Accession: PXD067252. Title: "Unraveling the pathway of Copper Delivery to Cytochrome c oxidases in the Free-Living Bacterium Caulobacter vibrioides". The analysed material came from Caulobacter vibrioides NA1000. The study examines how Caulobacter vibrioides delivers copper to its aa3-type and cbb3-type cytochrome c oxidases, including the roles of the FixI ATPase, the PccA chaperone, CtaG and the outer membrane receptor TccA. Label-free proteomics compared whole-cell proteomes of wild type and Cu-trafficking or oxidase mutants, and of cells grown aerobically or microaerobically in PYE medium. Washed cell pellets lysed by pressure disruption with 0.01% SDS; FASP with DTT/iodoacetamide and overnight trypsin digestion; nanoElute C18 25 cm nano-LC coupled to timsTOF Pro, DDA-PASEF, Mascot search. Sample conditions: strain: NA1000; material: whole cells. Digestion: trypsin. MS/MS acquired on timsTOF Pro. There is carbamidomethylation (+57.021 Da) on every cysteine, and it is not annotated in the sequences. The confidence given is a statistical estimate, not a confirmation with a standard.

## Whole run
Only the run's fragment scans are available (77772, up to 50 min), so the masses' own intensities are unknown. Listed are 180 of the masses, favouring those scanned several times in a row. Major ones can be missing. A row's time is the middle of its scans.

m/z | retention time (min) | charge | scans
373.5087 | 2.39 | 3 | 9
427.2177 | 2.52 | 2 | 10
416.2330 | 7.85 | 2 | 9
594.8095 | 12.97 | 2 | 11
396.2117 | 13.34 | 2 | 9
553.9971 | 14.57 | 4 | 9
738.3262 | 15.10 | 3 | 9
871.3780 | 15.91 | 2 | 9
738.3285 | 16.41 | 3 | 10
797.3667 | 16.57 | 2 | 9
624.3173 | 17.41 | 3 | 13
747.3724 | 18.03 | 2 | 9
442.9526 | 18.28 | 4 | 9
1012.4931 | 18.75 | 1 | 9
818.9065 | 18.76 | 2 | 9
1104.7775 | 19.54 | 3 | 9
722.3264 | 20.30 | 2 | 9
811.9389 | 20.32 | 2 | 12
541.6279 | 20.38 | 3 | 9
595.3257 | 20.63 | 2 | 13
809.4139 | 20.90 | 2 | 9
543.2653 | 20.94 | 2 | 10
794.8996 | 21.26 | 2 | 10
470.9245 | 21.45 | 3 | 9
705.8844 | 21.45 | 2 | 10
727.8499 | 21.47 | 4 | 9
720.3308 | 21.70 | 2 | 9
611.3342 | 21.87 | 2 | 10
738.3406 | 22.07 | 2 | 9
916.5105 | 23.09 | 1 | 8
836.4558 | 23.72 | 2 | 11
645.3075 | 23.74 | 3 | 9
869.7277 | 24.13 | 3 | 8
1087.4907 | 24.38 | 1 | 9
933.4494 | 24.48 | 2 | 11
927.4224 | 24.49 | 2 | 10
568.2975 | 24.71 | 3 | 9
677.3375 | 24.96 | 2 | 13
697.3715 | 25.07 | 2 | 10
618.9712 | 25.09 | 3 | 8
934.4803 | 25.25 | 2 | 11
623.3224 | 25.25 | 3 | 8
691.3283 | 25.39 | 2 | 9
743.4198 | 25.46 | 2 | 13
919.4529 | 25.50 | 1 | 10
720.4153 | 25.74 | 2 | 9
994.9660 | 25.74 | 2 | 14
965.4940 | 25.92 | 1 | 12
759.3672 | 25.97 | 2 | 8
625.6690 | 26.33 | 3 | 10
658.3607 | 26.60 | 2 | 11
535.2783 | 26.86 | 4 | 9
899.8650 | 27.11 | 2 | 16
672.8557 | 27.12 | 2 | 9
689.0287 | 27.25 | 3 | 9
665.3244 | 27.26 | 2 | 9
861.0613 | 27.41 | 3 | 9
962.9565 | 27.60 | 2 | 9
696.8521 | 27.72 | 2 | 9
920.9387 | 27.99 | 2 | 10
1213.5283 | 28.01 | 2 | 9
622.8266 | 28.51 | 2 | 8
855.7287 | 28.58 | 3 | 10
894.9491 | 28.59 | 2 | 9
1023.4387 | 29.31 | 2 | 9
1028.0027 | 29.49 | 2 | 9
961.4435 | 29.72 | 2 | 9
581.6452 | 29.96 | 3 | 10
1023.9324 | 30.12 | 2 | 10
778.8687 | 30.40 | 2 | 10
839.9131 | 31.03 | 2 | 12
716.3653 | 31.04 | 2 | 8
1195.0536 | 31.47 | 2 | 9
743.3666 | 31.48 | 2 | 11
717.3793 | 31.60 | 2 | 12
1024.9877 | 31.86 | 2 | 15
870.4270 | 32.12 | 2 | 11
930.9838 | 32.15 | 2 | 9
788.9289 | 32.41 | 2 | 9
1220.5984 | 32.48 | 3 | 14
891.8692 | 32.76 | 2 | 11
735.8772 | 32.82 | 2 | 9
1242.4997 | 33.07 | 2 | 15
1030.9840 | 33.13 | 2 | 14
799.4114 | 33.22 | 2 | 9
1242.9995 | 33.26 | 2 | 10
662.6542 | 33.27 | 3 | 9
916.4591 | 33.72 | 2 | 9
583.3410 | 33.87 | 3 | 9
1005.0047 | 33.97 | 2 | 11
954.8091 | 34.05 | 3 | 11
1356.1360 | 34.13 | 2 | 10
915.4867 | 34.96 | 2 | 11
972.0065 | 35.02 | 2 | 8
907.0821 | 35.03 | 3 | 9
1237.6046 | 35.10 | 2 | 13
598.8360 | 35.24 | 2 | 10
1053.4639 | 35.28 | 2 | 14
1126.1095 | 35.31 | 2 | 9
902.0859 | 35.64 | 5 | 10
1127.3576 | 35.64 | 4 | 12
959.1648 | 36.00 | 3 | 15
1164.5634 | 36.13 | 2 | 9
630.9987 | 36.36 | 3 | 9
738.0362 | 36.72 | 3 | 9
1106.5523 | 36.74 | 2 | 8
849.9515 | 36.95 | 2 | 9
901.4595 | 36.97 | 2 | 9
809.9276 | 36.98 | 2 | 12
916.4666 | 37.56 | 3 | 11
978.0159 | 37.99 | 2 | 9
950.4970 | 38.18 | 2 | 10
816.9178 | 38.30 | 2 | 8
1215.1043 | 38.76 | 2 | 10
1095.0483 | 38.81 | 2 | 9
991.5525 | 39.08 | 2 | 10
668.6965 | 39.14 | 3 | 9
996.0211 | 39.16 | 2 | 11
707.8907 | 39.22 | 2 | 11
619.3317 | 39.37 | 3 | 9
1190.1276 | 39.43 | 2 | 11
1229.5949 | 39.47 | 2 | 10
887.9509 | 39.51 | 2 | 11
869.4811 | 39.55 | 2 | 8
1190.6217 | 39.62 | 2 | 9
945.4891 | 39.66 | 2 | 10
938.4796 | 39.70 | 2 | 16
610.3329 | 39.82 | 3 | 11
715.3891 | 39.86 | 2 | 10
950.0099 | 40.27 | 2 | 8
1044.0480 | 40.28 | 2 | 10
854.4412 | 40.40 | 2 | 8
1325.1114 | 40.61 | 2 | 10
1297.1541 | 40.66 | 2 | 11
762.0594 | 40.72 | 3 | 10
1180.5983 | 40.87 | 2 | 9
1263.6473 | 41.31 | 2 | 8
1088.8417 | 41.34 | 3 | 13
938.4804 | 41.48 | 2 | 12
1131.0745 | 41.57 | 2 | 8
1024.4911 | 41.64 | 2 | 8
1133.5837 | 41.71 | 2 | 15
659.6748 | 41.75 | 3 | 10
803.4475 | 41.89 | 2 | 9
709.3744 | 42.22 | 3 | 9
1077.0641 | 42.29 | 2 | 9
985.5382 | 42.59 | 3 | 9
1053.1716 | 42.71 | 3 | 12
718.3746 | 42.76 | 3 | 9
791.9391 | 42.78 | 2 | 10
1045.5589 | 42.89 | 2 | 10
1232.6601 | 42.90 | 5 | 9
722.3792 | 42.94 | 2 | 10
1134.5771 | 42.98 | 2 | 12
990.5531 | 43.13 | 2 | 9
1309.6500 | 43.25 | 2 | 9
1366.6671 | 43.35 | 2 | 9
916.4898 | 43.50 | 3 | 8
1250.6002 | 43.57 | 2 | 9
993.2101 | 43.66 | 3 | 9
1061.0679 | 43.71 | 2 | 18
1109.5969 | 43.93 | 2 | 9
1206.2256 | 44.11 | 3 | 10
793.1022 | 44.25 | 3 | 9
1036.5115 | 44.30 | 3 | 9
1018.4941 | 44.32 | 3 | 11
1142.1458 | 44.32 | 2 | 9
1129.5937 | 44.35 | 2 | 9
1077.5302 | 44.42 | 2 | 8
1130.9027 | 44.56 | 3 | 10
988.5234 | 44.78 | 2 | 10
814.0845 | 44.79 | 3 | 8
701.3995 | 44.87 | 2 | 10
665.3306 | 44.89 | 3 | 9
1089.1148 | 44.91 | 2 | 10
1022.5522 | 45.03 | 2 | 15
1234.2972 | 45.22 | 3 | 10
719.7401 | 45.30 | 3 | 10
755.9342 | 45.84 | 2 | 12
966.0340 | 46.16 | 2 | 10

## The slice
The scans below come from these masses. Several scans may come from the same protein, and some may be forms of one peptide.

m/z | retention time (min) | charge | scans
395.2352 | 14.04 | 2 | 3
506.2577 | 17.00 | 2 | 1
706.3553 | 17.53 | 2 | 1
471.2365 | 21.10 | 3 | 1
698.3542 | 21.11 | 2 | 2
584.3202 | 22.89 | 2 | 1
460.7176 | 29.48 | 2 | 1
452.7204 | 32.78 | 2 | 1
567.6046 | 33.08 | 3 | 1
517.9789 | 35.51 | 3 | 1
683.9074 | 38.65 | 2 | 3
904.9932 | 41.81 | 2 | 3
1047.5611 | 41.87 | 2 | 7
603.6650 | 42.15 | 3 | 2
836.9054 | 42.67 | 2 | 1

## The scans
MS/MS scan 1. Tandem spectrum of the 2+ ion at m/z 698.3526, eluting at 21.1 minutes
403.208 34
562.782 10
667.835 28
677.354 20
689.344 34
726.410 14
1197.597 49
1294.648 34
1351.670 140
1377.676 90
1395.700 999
Annotated peaks:
* 1395.700 = parent
* 1197.597 = y10
* 689.344 = parent-H2O++
* 403.208 = y3
* 1294.648 = y11
* 726.410 = y6-NH3
Interpretation: TPGHMEAIRPMR
Reliability: probable

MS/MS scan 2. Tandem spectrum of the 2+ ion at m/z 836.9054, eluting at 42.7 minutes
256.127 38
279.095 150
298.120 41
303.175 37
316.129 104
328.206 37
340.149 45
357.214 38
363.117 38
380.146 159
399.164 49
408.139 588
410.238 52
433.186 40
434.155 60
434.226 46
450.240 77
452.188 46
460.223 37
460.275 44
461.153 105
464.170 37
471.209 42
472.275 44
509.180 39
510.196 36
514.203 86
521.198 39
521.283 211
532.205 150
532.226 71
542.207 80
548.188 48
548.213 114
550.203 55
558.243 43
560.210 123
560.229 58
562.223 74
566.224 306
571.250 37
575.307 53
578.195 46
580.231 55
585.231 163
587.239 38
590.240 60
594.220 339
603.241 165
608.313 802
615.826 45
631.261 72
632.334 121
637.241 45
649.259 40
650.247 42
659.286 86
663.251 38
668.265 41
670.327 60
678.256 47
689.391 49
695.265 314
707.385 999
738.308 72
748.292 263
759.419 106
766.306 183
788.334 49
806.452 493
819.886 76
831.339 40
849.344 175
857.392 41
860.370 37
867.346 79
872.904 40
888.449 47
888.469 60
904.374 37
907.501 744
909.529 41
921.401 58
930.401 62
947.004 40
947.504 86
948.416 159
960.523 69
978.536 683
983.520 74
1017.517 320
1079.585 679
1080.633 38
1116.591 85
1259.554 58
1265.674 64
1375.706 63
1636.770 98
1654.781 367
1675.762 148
Annotated peaks:
* 707.385 = y6
* 608.313 = y5
* 907.501 = y8
* 978.536 = y9
* 1079.585 = y10
* 408.139 = b3
* 806.452 = y7
* 594.220 = b4
* 695.265 = b5
* 566.224 = a4
* 748.292 = b6-H2O
* 521.283 = y4
* 766.306 = b6
* 849.344 = b7-H2O
* 380.146 = a3
* 948.416 = b8-H2O
* 279.095 = b2
* 532.205 = internal-DEWT
* 316.129 = internal-EW
* 867.346 = b7
* 450.240 = y3
* 738.308 = a6
* 960.523 = y9-H2O
* 1265.674 = y11
* 298.120 = internal-EW-H2O
* 357.214 = internal-VVSA
* 303.175 = y2
Interpretation: YDEWTATVVSAFQR
Reliability: confident
Likely also present: VSDEEVQEALDELAK (2+), giving y4 460.275, y5 575.307, b6 659.286, y7 759.419, y8 888.469

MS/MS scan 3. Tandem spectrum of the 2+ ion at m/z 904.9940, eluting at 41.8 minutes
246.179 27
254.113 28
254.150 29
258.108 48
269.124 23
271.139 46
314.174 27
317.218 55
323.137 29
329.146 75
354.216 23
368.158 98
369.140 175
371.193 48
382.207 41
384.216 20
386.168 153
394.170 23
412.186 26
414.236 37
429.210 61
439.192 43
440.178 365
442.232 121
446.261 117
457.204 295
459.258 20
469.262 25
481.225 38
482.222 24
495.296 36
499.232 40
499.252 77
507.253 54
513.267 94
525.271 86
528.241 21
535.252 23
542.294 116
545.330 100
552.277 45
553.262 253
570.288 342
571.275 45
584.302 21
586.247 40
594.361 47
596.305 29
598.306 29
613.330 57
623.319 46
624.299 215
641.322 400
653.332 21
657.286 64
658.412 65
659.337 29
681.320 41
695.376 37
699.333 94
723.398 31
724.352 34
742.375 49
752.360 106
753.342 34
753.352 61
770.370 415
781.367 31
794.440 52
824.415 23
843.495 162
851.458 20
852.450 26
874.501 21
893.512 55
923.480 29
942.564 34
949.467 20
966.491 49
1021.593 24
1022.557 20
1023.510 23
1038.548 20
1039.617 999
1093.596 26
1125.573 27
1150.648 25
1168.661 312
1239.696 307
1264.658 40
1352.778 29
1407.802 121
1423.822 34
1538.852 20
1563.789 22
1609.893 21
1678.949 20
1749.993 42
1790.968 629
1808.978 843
Annotated peaks:
* 1039.617 = y10
* 1808.978 = parent
* 770.370 = b8
* 641.322 = b7
* 440.178 = b5-NH3
* 570.288 = b6
* 1168.661 = y11
* 1239.696 = y12
* 457.204 = b5
* 553.262 = b6-NH3
* 624.299 = b7-NH3
* 369.140 = b4-NH3
* 843.495 = y8
* 386.168 = b4
* 446.261 = y4
* 542.294 = a6
* 752.360 = b8-H2O
* 545.330 = y5
* 368.158 = b4-H2O
* 329.146 = internal-AADA
* 658.412 = y6
* 429.210 = a5
* 613.330 = a7
* 317.218 = y3
* 966.491 = b10
* 742.375 = a8
* 371.193 = internal-ADAL
* 258.108 = internal-AAD
* 594.361 = internal-PVGQIV
* 623.319 = b7-H2O
* 271.139 = b3
* 552.277 = b6-H2O
* 439.192 = b5-H2O
* 382.207 = internal-PVGQ
* 1264.658 = b13
* 495.296 = internal-PVGQI
* 942.564 = y9
* 753.342 = b8-NH3
* 1423.822 = y14
* 254.150 = internal-PVG
* 1352.778 = y13
* 254.113 = b3-NH3
* 314.174 = internal-LAE
* 246.179 = y2
* 1150.648 = y11-H2O
* 1021.593 = y10-H2O
* 1023.510 = b11
* 1563.789 = b16
* 1609.893 = y16
* 1538.852 = y15
* 949.467 = b10-NH3
Interpretation: QAADALAEPVGQIVEAVK
Reliability: confident

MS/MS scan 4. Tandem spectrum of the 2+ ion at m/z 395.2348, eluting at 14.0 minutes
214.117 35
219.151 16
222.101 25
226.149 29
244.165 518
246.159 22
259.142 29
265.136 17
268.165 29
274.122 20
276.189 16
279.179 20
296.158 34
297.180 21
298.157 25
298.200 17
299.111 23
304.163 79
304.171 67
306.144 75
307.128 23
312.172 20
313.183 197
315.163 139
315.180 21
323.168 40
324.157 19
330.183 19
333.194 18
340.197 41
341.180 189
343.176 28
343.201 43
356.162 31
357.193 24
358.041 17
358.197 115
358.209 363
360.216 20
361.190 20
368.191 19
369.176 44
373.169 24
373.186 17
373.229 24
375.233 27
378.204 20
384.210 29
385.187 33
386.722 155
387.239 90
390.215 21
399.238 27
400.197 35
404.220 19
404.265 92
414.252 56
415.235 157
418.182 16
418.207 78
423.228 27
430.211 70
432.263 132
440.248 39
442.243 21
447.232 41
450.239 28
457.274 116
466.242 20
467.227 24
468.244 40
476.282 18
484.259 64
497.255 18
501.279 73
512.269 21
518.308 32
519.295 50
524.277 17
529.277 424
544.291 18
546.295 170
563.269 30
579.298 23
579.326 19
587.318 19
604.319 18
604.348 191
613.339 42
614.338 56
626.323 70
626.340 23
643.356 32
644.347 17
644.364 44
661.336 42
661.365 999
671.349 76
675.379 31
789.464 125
Annotated peaks:
* 661.365 = y6
* 244.165 = y2
* 529.277 = b5-NH3
* 358.209 = y3
* 604.348 = y5
* 341.180 = y3-NH3
* 546.295 = b5
* 415.235 = b4-NH3
* 386.722 = parent-NH3++
* 432.263 = b4
* 789.464 = parent
* 457.274 = y4
* 404.265 = a4
* 304.163 = internal-GFV
* 418.207 = internal-GFVN
* 626.323 = b6-NH3
* 414.252 = b4-H2O
* 340.197 = y3-H2O
* 440.248 = y4-NH3
* 214.117 = internal-VN
* 643.356 = b6
* 518.308 = a5
* 315.180 = b3-H2O
* 361.190 = internal-FVN
* 587.318 = y5-NH3
* 333.194 = b3
* 644.347 = y6-NH3
Interpretation: KGFVNPK
Reliability: confident

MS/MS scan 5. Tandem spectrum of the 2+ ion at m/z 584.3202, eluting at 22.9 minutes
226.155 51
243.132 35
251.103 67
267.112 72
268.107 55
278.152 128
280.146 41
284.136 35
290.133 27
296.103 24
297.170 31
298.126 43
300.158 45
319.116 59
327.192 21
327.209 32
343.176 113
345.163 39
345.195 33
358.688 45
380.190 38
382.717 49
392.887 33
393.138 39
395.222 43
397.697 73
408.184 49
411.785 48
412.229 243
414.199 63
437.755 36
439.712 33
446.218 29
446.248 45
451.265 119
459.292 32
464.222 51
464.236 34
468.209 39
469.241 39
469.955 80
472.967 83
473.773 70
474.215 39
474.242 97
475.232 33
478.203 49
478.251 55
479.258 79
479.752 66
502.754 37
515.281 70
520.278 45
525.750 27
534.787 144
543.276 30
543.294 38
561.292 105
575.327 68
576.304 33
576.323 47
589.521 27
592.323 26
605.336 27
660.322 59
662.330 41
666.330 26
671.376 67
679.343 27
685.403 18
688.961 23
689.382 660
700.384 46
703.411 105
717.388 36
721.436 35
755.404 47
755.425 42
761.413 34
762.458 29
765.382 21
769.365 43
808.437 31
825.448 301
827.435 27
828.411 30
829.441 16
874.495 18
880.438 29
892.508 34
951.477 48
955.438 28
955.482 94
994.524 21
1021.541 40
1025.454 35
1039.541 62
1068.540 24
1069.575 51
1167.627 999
Annotated peaks:
* 689.382 = y5
* 534.787 = y8++
* 278.152 = y2
* 451.265 = a4
* 955.482 = y7
* 479.258 = b4
* 478.251 = y7++
* 576.323 = b5
* 1021.541 = b8
* 469.241 = y7-H2O++
* 502.754 = b8-NH3++
* 464.236 = y3
* 345.195 = y5++
* 543.276 = internal-PKWM
* 592.323 = y4
Interpretation: VLEHPKWMK
Reliability: confident

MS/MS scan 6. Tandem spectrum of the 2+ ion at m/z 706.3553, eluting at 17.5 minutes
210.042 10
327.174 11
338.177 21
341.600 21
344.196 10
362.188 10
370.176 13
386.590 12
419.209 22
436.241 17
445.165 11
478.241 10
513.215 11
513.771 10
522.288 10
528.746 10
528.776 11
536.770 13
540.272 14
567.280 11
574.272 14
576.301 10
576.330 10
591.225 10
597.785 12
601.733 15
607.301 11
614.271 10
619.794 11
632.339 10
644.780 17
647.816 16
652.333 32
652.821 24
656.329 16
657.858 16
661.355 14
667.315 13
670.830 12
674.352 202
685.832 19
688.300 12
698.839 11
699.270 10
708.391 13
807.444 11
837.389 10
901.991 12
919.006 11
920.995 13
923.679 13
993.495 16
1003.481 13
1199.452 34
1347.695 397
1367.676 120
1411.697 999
Annotated peaks:
* 1411.697 = parent
* 674.352 = parent-CH4SO++
* 419.209 = y3
* 993.495 = b9
* 536.770 = b10-H2O++
* 607.301 = y10++
* 837.389 = b8
Interpretation: TPGHMEAIRPM[Oxidation]R
Reliability: probable

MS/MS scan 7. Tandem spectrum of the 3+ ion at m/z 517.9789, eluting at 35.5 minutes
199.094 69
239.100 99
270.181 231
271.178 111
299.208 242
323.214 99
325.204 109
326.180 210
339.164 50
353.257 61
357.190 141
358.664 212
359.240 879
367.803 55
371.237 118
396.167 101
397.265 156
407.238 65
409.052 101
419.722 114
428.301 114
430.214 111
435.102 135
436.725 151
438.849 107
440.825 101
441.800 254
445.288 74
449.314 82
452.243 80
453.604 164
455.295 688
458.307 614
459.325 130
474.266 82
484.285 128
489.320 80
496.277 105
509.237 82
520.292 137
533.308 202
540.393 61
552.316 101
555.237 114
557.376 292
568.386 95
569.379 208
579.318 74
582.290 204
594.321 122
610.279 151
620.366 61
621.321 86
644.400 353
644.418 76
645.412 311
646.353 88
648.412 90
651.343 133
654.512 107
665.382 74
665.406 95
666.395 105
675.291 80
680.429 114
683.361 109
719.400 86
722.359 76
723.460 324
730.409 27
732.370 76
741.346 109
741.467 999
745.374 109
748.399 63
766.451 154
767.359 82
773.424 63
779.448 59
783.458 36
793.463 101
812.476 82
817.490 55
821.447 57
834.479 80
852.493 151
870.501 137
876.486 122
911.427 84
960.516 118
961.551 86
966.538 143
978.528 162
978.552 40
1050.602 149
Annotated peaks:
* 741.467 = y7
* 359.240 = y3
* 455.295 = b5
* 458.307 = y4
* 644.400 = y6
* 723.460 = y7-H2O
* 557.376 = y5
* 299.208 = internal-KGI
* 270.181 = internal-GIV
* 978.528 = b10-NH3
* 852.493 = y8-H2O
* 966.538 = y9-H2O
* 870.501 = y8
* 371.237 = y7++
* 271.178 = y2-NH3
* 793.463 = b8-H2O
* 568.386 = b6
* 665.406 = b7-NH3
Interpretation: GKGIVLNEPSVVALR
Reliability: confident

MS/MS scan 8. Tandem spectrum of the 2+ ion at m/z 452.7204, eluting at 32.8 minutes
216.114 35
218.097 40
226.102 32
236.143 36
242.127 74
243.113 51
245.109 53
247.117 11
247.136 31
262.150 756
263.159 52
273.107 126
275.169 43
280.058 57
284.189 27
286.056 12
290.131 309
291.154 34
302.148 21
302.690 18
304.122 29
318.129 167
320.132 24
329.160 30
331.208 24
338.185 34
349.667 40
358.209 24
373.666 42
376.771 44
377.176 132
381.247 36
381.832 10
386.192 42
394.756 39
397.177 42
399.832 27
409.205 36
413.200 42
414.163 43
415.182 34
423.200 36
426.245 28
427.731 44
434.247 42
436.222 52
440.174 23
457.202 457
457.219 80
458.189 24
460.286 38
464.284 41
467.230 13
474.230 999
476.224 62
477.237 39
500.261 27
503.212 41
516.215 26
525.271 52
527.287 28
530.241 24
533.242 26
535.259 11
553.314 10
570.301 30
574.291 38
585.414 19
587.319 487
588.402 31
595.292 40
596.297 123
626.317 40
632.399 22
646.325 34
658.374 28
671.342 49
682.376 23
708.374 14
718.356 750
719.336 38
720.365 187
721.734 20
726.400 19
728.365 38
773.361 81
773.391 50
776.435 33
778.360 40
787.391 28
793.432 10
Annotated peaks:
* 474.230 = y4
* 262.150 = y2
* 718.356 = y6
* 587.319 = y5
* 457.202 = y4-NH3
* 290.131 = a2
* 318.129 = b2
* 377.176 = y3
* 413.200 = b3-H2O
Interpretation: WMIPDSR
Reliability: confident

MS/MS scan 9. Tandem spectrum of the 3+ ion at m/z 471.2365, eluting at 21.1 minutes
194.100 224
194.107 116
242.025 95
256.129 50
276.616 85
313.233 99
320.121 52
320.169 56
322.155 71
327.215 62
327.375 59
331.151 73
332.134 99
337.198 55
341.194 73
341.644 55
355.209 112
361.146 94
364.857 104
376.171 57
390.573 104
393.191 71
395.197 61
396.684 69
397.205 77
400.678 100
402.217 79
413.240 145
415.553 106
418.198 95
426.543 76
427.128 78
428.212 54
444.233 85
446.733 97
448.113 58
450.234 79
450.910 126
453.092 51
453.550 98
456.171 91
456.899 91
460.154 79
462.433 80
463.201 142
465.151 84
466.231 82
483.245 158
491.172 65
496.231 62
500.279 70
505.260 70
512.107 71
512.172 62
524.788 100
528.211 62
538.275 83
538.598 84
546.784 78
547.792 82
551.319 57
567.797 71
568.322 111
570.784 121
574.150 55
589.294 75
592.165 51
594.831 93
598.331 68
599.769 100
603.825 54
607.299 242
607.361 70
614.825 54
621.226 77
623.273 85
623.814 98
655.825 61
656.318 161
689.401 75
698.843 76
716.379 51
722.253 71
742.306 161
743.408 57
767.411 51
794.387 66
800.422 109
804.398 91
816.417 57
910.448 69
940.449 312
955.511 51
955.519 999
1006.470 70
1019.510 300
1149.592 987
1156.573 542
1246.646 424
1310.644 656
Annotated peaks:
* 1149.592 = y10-CH4SO
* 1310.644 = y11
* 1156.573 = y9
* 1246.646 = y11-CH4SO
* 1019.510 = y8
* 607.299 = y10++
* 355.209 = y3-CH4SO
* 322.155 = y2
* 393.191 = b4
* 655.825 = y11++
* 955.511 = y8-CH4SO
* 256.129 = b3
Interpretation: TPGHMEAIRPM[Oxidation]R
Reliability: likely
Runners-up: TPGHM[Oxidation]EAIRPMR (unlikely)
Too few site-determining ions to place the modification firmly.

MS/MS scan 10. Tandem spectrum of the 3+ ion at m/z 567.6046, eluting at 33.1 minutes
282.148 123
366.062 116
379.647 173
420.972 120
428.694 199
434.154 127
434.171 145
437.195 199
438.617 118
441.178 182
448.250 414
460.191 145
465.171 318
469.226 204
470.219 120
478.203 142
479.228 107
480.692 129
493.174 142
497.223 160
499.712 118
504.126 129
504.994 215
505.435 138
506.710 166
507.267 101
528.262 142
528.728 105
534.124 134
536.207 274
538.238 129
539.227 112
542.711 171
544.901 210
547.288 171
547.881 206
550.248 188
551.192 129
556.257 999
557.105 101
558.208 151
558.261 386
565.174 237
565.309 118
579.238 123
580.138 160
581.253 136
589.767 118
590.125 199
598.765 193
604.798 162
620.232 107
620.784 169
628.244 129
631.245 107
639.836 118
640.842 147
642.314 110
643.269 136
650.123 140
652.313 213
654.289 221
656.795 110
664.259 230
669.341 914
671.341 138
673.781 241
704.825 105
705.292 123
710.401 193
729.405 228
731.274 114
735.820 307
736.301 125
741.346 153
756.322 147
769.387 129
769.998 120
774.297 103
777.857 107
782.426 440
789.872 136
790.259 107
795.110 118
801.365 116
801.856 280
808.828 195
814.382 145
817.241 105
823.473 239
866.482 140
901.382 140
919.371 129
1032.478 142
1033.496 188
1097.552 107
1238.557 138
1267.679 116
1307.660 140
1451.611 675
Annotated peaks:
* 556.257 = y4
* 669.341 = y5
* 782.426 = y6
* 735.820 = y12-NH3++
* 652.313 = y5-NH3
* 469.226 = y3
* 460.191 = b9++
* 1032.478 = b10
* 901.382 = b9-H2O
* 538.238 = y4-H2O
* 919.371 = b9
* 801.365 = y14++
* 539.227 = y4-NH3
Interpretation: VGGDKM[Oxidation]DEAIISYMR
Reliability: probable

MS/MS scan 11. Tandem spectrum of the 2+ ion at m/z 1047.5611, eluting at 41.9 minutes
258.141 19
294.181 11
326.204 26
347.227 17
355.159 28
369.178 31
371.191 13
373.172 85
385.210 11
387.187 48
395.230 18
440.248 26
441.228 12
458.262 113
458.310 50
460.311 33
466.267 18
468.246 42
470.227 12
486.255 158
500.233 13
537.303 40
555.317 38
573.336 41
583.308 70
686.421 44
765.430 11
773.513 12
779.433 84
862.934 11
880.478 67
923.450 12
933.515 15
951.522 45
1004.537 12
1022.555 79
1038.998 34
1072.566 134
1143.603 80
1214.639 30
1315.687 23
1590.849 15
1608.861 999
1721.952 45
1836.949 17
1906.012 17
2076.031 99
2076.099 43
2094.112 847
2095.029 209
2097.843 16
Annotated peaks: nothing assigned
Interpretation: no peptide assigned
Seems to contain ions of: TGVDLPPVTAAPSSDLNGLLR (2+), giving b4 373.172, y4 458.310, b5 486.255, b6 583.308, b8 779.433, b9 880.478, b11 1022.555

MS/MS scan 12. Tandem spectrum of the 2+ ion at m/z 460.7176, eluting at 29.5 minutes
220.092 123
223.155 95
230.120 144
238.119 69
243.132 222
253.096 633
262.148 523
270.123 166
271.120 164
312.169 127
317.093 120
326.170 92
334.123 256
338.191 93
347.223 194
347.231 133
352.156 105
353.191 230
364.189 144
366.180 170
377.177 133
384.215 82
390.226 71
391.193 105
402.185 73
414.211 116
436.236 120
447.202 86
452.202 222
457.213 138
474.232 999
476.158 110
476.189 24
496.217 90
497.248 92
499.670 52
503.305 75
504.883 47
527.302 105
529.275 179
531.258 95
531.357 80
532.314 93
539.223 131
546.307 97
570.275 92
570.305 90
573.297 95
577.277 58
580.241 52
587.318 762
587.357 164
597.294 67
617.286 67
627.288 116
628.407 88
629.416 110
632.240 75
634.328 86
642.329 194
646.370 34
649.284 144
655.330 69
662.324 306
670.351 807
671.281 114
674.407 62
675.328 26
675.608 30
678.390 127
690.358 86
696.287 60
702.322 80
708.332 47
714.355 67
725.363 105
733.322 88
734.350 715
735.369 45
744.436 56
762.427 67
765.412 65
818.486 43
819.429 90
Compared with scan 8, this peptide measures about 15.99 Da heavier. Shared peaks include that scan's y2, y3, y4 and y5. Moved by the same mass: scan 8's b2 to 334.123, y6 to 734.350.
Annotated peaks:
* 474.232 = y4
* 670.351 = y6-CH4SO
* 587.318 = y5
* 734.350 = y6
* 262.148 = y2
* 334.123 = b2
* 452.202 = parent-NH3++
* 270.123 = b2-CH4SO
* 377.177 = y3
* 326.170 = internal-IPD
* 447.202 = b3
Interpretation: WM[Oxidation]IPDSR
Reliability: confident

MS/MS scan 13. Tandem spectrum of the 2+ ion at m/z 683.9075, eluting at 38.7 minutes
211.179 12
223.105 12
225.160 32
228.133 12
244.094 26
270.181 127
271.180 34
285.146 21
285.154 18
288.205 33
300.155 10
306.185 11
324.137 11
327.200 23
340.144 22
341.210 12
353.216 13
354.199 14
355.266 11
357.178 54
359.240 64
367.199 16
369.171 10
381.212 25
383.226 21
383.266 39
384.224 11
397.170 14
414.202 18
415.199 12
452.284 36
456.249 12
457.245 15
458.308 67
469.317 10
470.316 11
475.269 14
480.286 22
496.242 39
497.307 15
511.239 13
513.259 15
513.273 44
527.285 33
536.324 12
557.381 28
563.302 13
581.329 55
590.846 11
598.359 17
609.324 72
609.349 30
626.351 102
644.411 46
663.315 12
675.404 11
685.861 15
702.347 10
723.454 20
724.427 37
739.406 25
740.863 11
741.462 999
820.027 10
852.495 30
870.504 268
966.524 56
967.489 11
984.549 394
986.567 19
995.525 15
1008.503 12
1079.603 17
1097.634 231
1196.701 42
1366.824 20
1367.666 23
Compared with scan 7, this peptide measures about 185.11 Da lighter. Shared peaks include that scan's y3, y4, y5, y6, y7 and y8. Moved by the same mass: scan 7's b5 to 270.181 (b3 here), b6 to 383.266 (b4 here).
Annotated peaks:
* 741.462 = y7
* 984.549 = y9
* 870.504 = y8
* 1097.634 = y10
* 270.181 = b3
* 626.351 = b6
* 609.324 = b6-NH3
* 458.308 = y4
* 359.240 = y3
* 966.524 = y9-H2O
* 357.178 = internal-LNE
* 644.411 = y6
* 1196.701 = y11
* 383.266 = b4
* 724.427 = y7-NH3
* 271.180 = y2-NH3
* 288.205 = y2
* 852.495 = y8-H2O
* 557.381 = y5
* 244.094 = internal-NE
* 327.200 = internal-VLN
* 480.286 = b5-NH3
* 383.226 = internal-PSVV
* 723.454 = y7-H2O
* 598.359 = a6
* 1079.603 = b11
* 497.307 = b5
* 456.249 = internal-VLNE
* 228.133 = internal-LN
* 675.404 = parent-NH3++
* 469.317 = a5
Interpretation: GIVLNEPSVVALR
Reliability: confident

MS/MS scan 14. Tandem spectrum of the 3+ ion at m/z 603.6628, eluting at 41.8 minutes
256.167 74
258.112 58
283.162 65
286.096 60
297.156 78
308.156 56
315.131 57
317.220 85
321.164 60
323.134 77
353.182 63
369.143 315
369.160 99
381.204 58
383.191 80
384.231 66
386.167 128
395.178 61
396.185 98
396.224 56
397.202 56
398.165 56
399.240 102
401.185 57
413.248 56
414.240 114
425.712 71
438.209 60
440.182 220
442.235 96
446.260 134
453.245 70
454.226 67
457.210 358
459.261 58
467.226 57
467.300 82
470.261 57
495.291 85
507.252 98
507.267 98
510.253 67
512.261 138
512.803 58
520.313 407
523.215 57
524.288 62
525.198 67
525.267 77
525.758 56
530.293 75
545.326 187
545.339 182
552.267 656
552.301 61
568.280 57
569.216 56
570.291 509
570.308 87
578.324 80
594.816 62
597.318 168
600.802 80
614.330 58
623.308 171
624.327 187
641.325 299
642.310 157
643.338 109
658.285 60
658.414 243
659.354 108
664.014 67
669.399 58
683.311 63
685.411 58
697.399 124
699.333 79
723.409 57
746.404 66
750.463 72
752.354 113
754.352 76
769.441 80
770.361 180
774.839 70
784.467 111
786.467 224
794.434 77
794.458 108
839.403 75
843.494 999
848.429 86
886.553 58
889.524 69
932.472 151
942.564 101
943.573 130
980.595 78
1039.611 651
The same neutral mass as scan 3, at another charge and at about the same time. Recurring here: that scan's b8, y3, y4, y5, y6, y8, y9 and y10.
Annotated peaks:
* 843.494 = y8
* 552.267 = b6-H2O
* 1039.611 = y10
* 570.291 = b6
* 520.313 = y10++
* 457.210 = b5
* 369.143 = b4-NH3
* 641.325 = b7
* 658.414 = y6
* 786.467 = y7
* 440.182 = b5-NH3
* 545.326 = y5
* 770.361 = b8
* 623.308 = b7-H2O
* 446.260 = y4
* 386.167 = b4
* 752.354 = b8-H2O
* 942.564 = y9
* 317.220 = y3
* 495.291 = internal-PVGQI
* 383.191 = internal-EPVG
* 769.441 = y7-NH3
* 256.167 = internal-ALA
* 470.261 = internal-QIVE
* 413.248 = y8-H2O++
Interpretation: QAADALAEPVGQIVEAVK
Reliability: confident

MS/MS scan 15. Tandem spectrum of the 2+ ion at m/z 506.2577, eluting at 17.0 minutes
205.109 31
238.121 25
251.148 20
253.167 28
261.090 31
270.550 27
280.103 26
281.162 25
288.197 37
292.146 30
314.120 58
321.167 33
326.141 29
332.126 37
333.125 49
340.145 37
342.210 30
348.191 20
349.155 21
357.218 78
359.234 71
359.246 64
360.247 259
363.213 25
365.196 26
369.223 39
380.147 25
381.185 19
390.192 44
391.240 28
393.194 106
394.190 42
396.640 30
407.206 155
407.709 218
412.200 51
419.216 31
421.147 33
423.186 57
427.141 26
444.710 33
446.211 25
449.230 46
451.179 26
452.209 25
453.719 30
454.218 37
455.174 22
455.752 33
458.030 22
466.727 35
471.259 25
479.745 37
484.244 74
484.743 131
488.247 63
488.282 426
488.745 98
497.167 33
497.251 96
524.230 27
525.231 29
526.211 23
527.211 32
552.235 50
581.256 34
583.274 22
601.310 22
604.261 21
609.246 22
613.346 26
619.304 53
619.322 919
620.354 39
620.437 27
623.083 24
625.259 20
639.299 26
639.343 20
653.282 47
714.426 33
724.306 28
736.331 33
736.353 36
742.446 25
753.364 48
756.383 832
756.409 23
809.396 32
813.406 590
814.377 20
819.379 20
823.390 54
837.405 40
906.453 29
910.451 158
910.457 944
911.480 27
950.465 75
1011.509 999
Annotated peaks:
* 1011.509 = parent
* 910.457 = y8
* 619.322 = y5
* 756.383 = y6
* 813.406 = y7
* 488.282 = y4
* 407.206 = y7++
* 393.194 = b4
* 497.251 = parent-H2O++
* 359.234 = y3
* 314.120 = internal-MEA-H2O
* 653.282 = b6
* 837.405 = b8
* 332.126 = internal-MEA
* 809.396 = a8
* 261.090 = internal-ME
* 342.210 = y3-NH3
* 724.306 = b7
* 524.230 = b5
* 365.196 = a4
* 238.121 = b3-H2O
* 471.259 = y4-NH3
* 601.310 = y5-H2O
* 455.174 = internal-GHME
* 819.379 = b8-H2O
Interpretation: TPGHMEAIR
Reliability: confident

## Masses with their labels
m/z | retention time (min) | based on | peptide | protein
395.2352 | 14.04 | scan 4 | KGFVNPK | mreB
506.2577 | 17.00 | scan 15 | TPGHMEAIR | mreB
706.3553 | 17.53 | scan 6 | TPGHMEAIRPM[Oxidation]R | mreB
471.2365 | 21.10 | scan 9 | TPGHMEAIRPM[Oxidation]R (site uncertain) | mreB
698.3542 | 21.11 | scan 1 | TPGHMEAIRPMR | mreB
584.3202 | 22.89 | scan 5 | VLEHPKWMK | mreB
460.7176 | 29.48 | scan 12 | WM[Oxidation]IPDSR | N-acetylmuramoyl-L-alanine amidase (A0A0H3CAA9)
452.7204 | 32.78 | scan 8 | WMIPDSR | N-acetylmuramoyl-L-alanine amidase (A0A0H3CAA9)
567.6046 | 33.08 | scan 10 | VGGDKM[Oxidation]DEAIISYMR | mreB
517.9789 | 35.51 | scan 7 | GKGIVLNEPSVVALR | mreB
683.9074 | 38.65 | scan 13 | GIVLNEPSVVALR | mreB
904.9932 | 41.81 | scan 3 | QAADALAEPVGQIVEAVK | mreB
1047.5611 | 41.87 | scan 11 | unknown | -
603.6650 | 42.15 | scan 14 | QAADALAEPVGQIVEAVK | mreB
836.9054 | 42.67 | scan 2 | YDEWTATVVSAFQR | N-acetylmuramoyl-L-alanine amidase (A0A0H3CAA9)

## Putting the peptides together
- Scans 1, 3, 4, 5, 6, 7, 9, 10, 13, 14 and 15: 8 peptides of Cell shape-determining protein MreB (mreB, A0A0H3C7V4). These scans cover residues 28-42, 64-75, 100-106, 186-200, 254-271 and 331-339 of its 347 residues.
- Scans 2, 8 and 12: 2 peptides of N-acetylmuramoyl-L-alanine amidase (CCNA_02650, A0A0H3CAA9). These scans cover residues 123-129 and 201-214 of its 242 residues.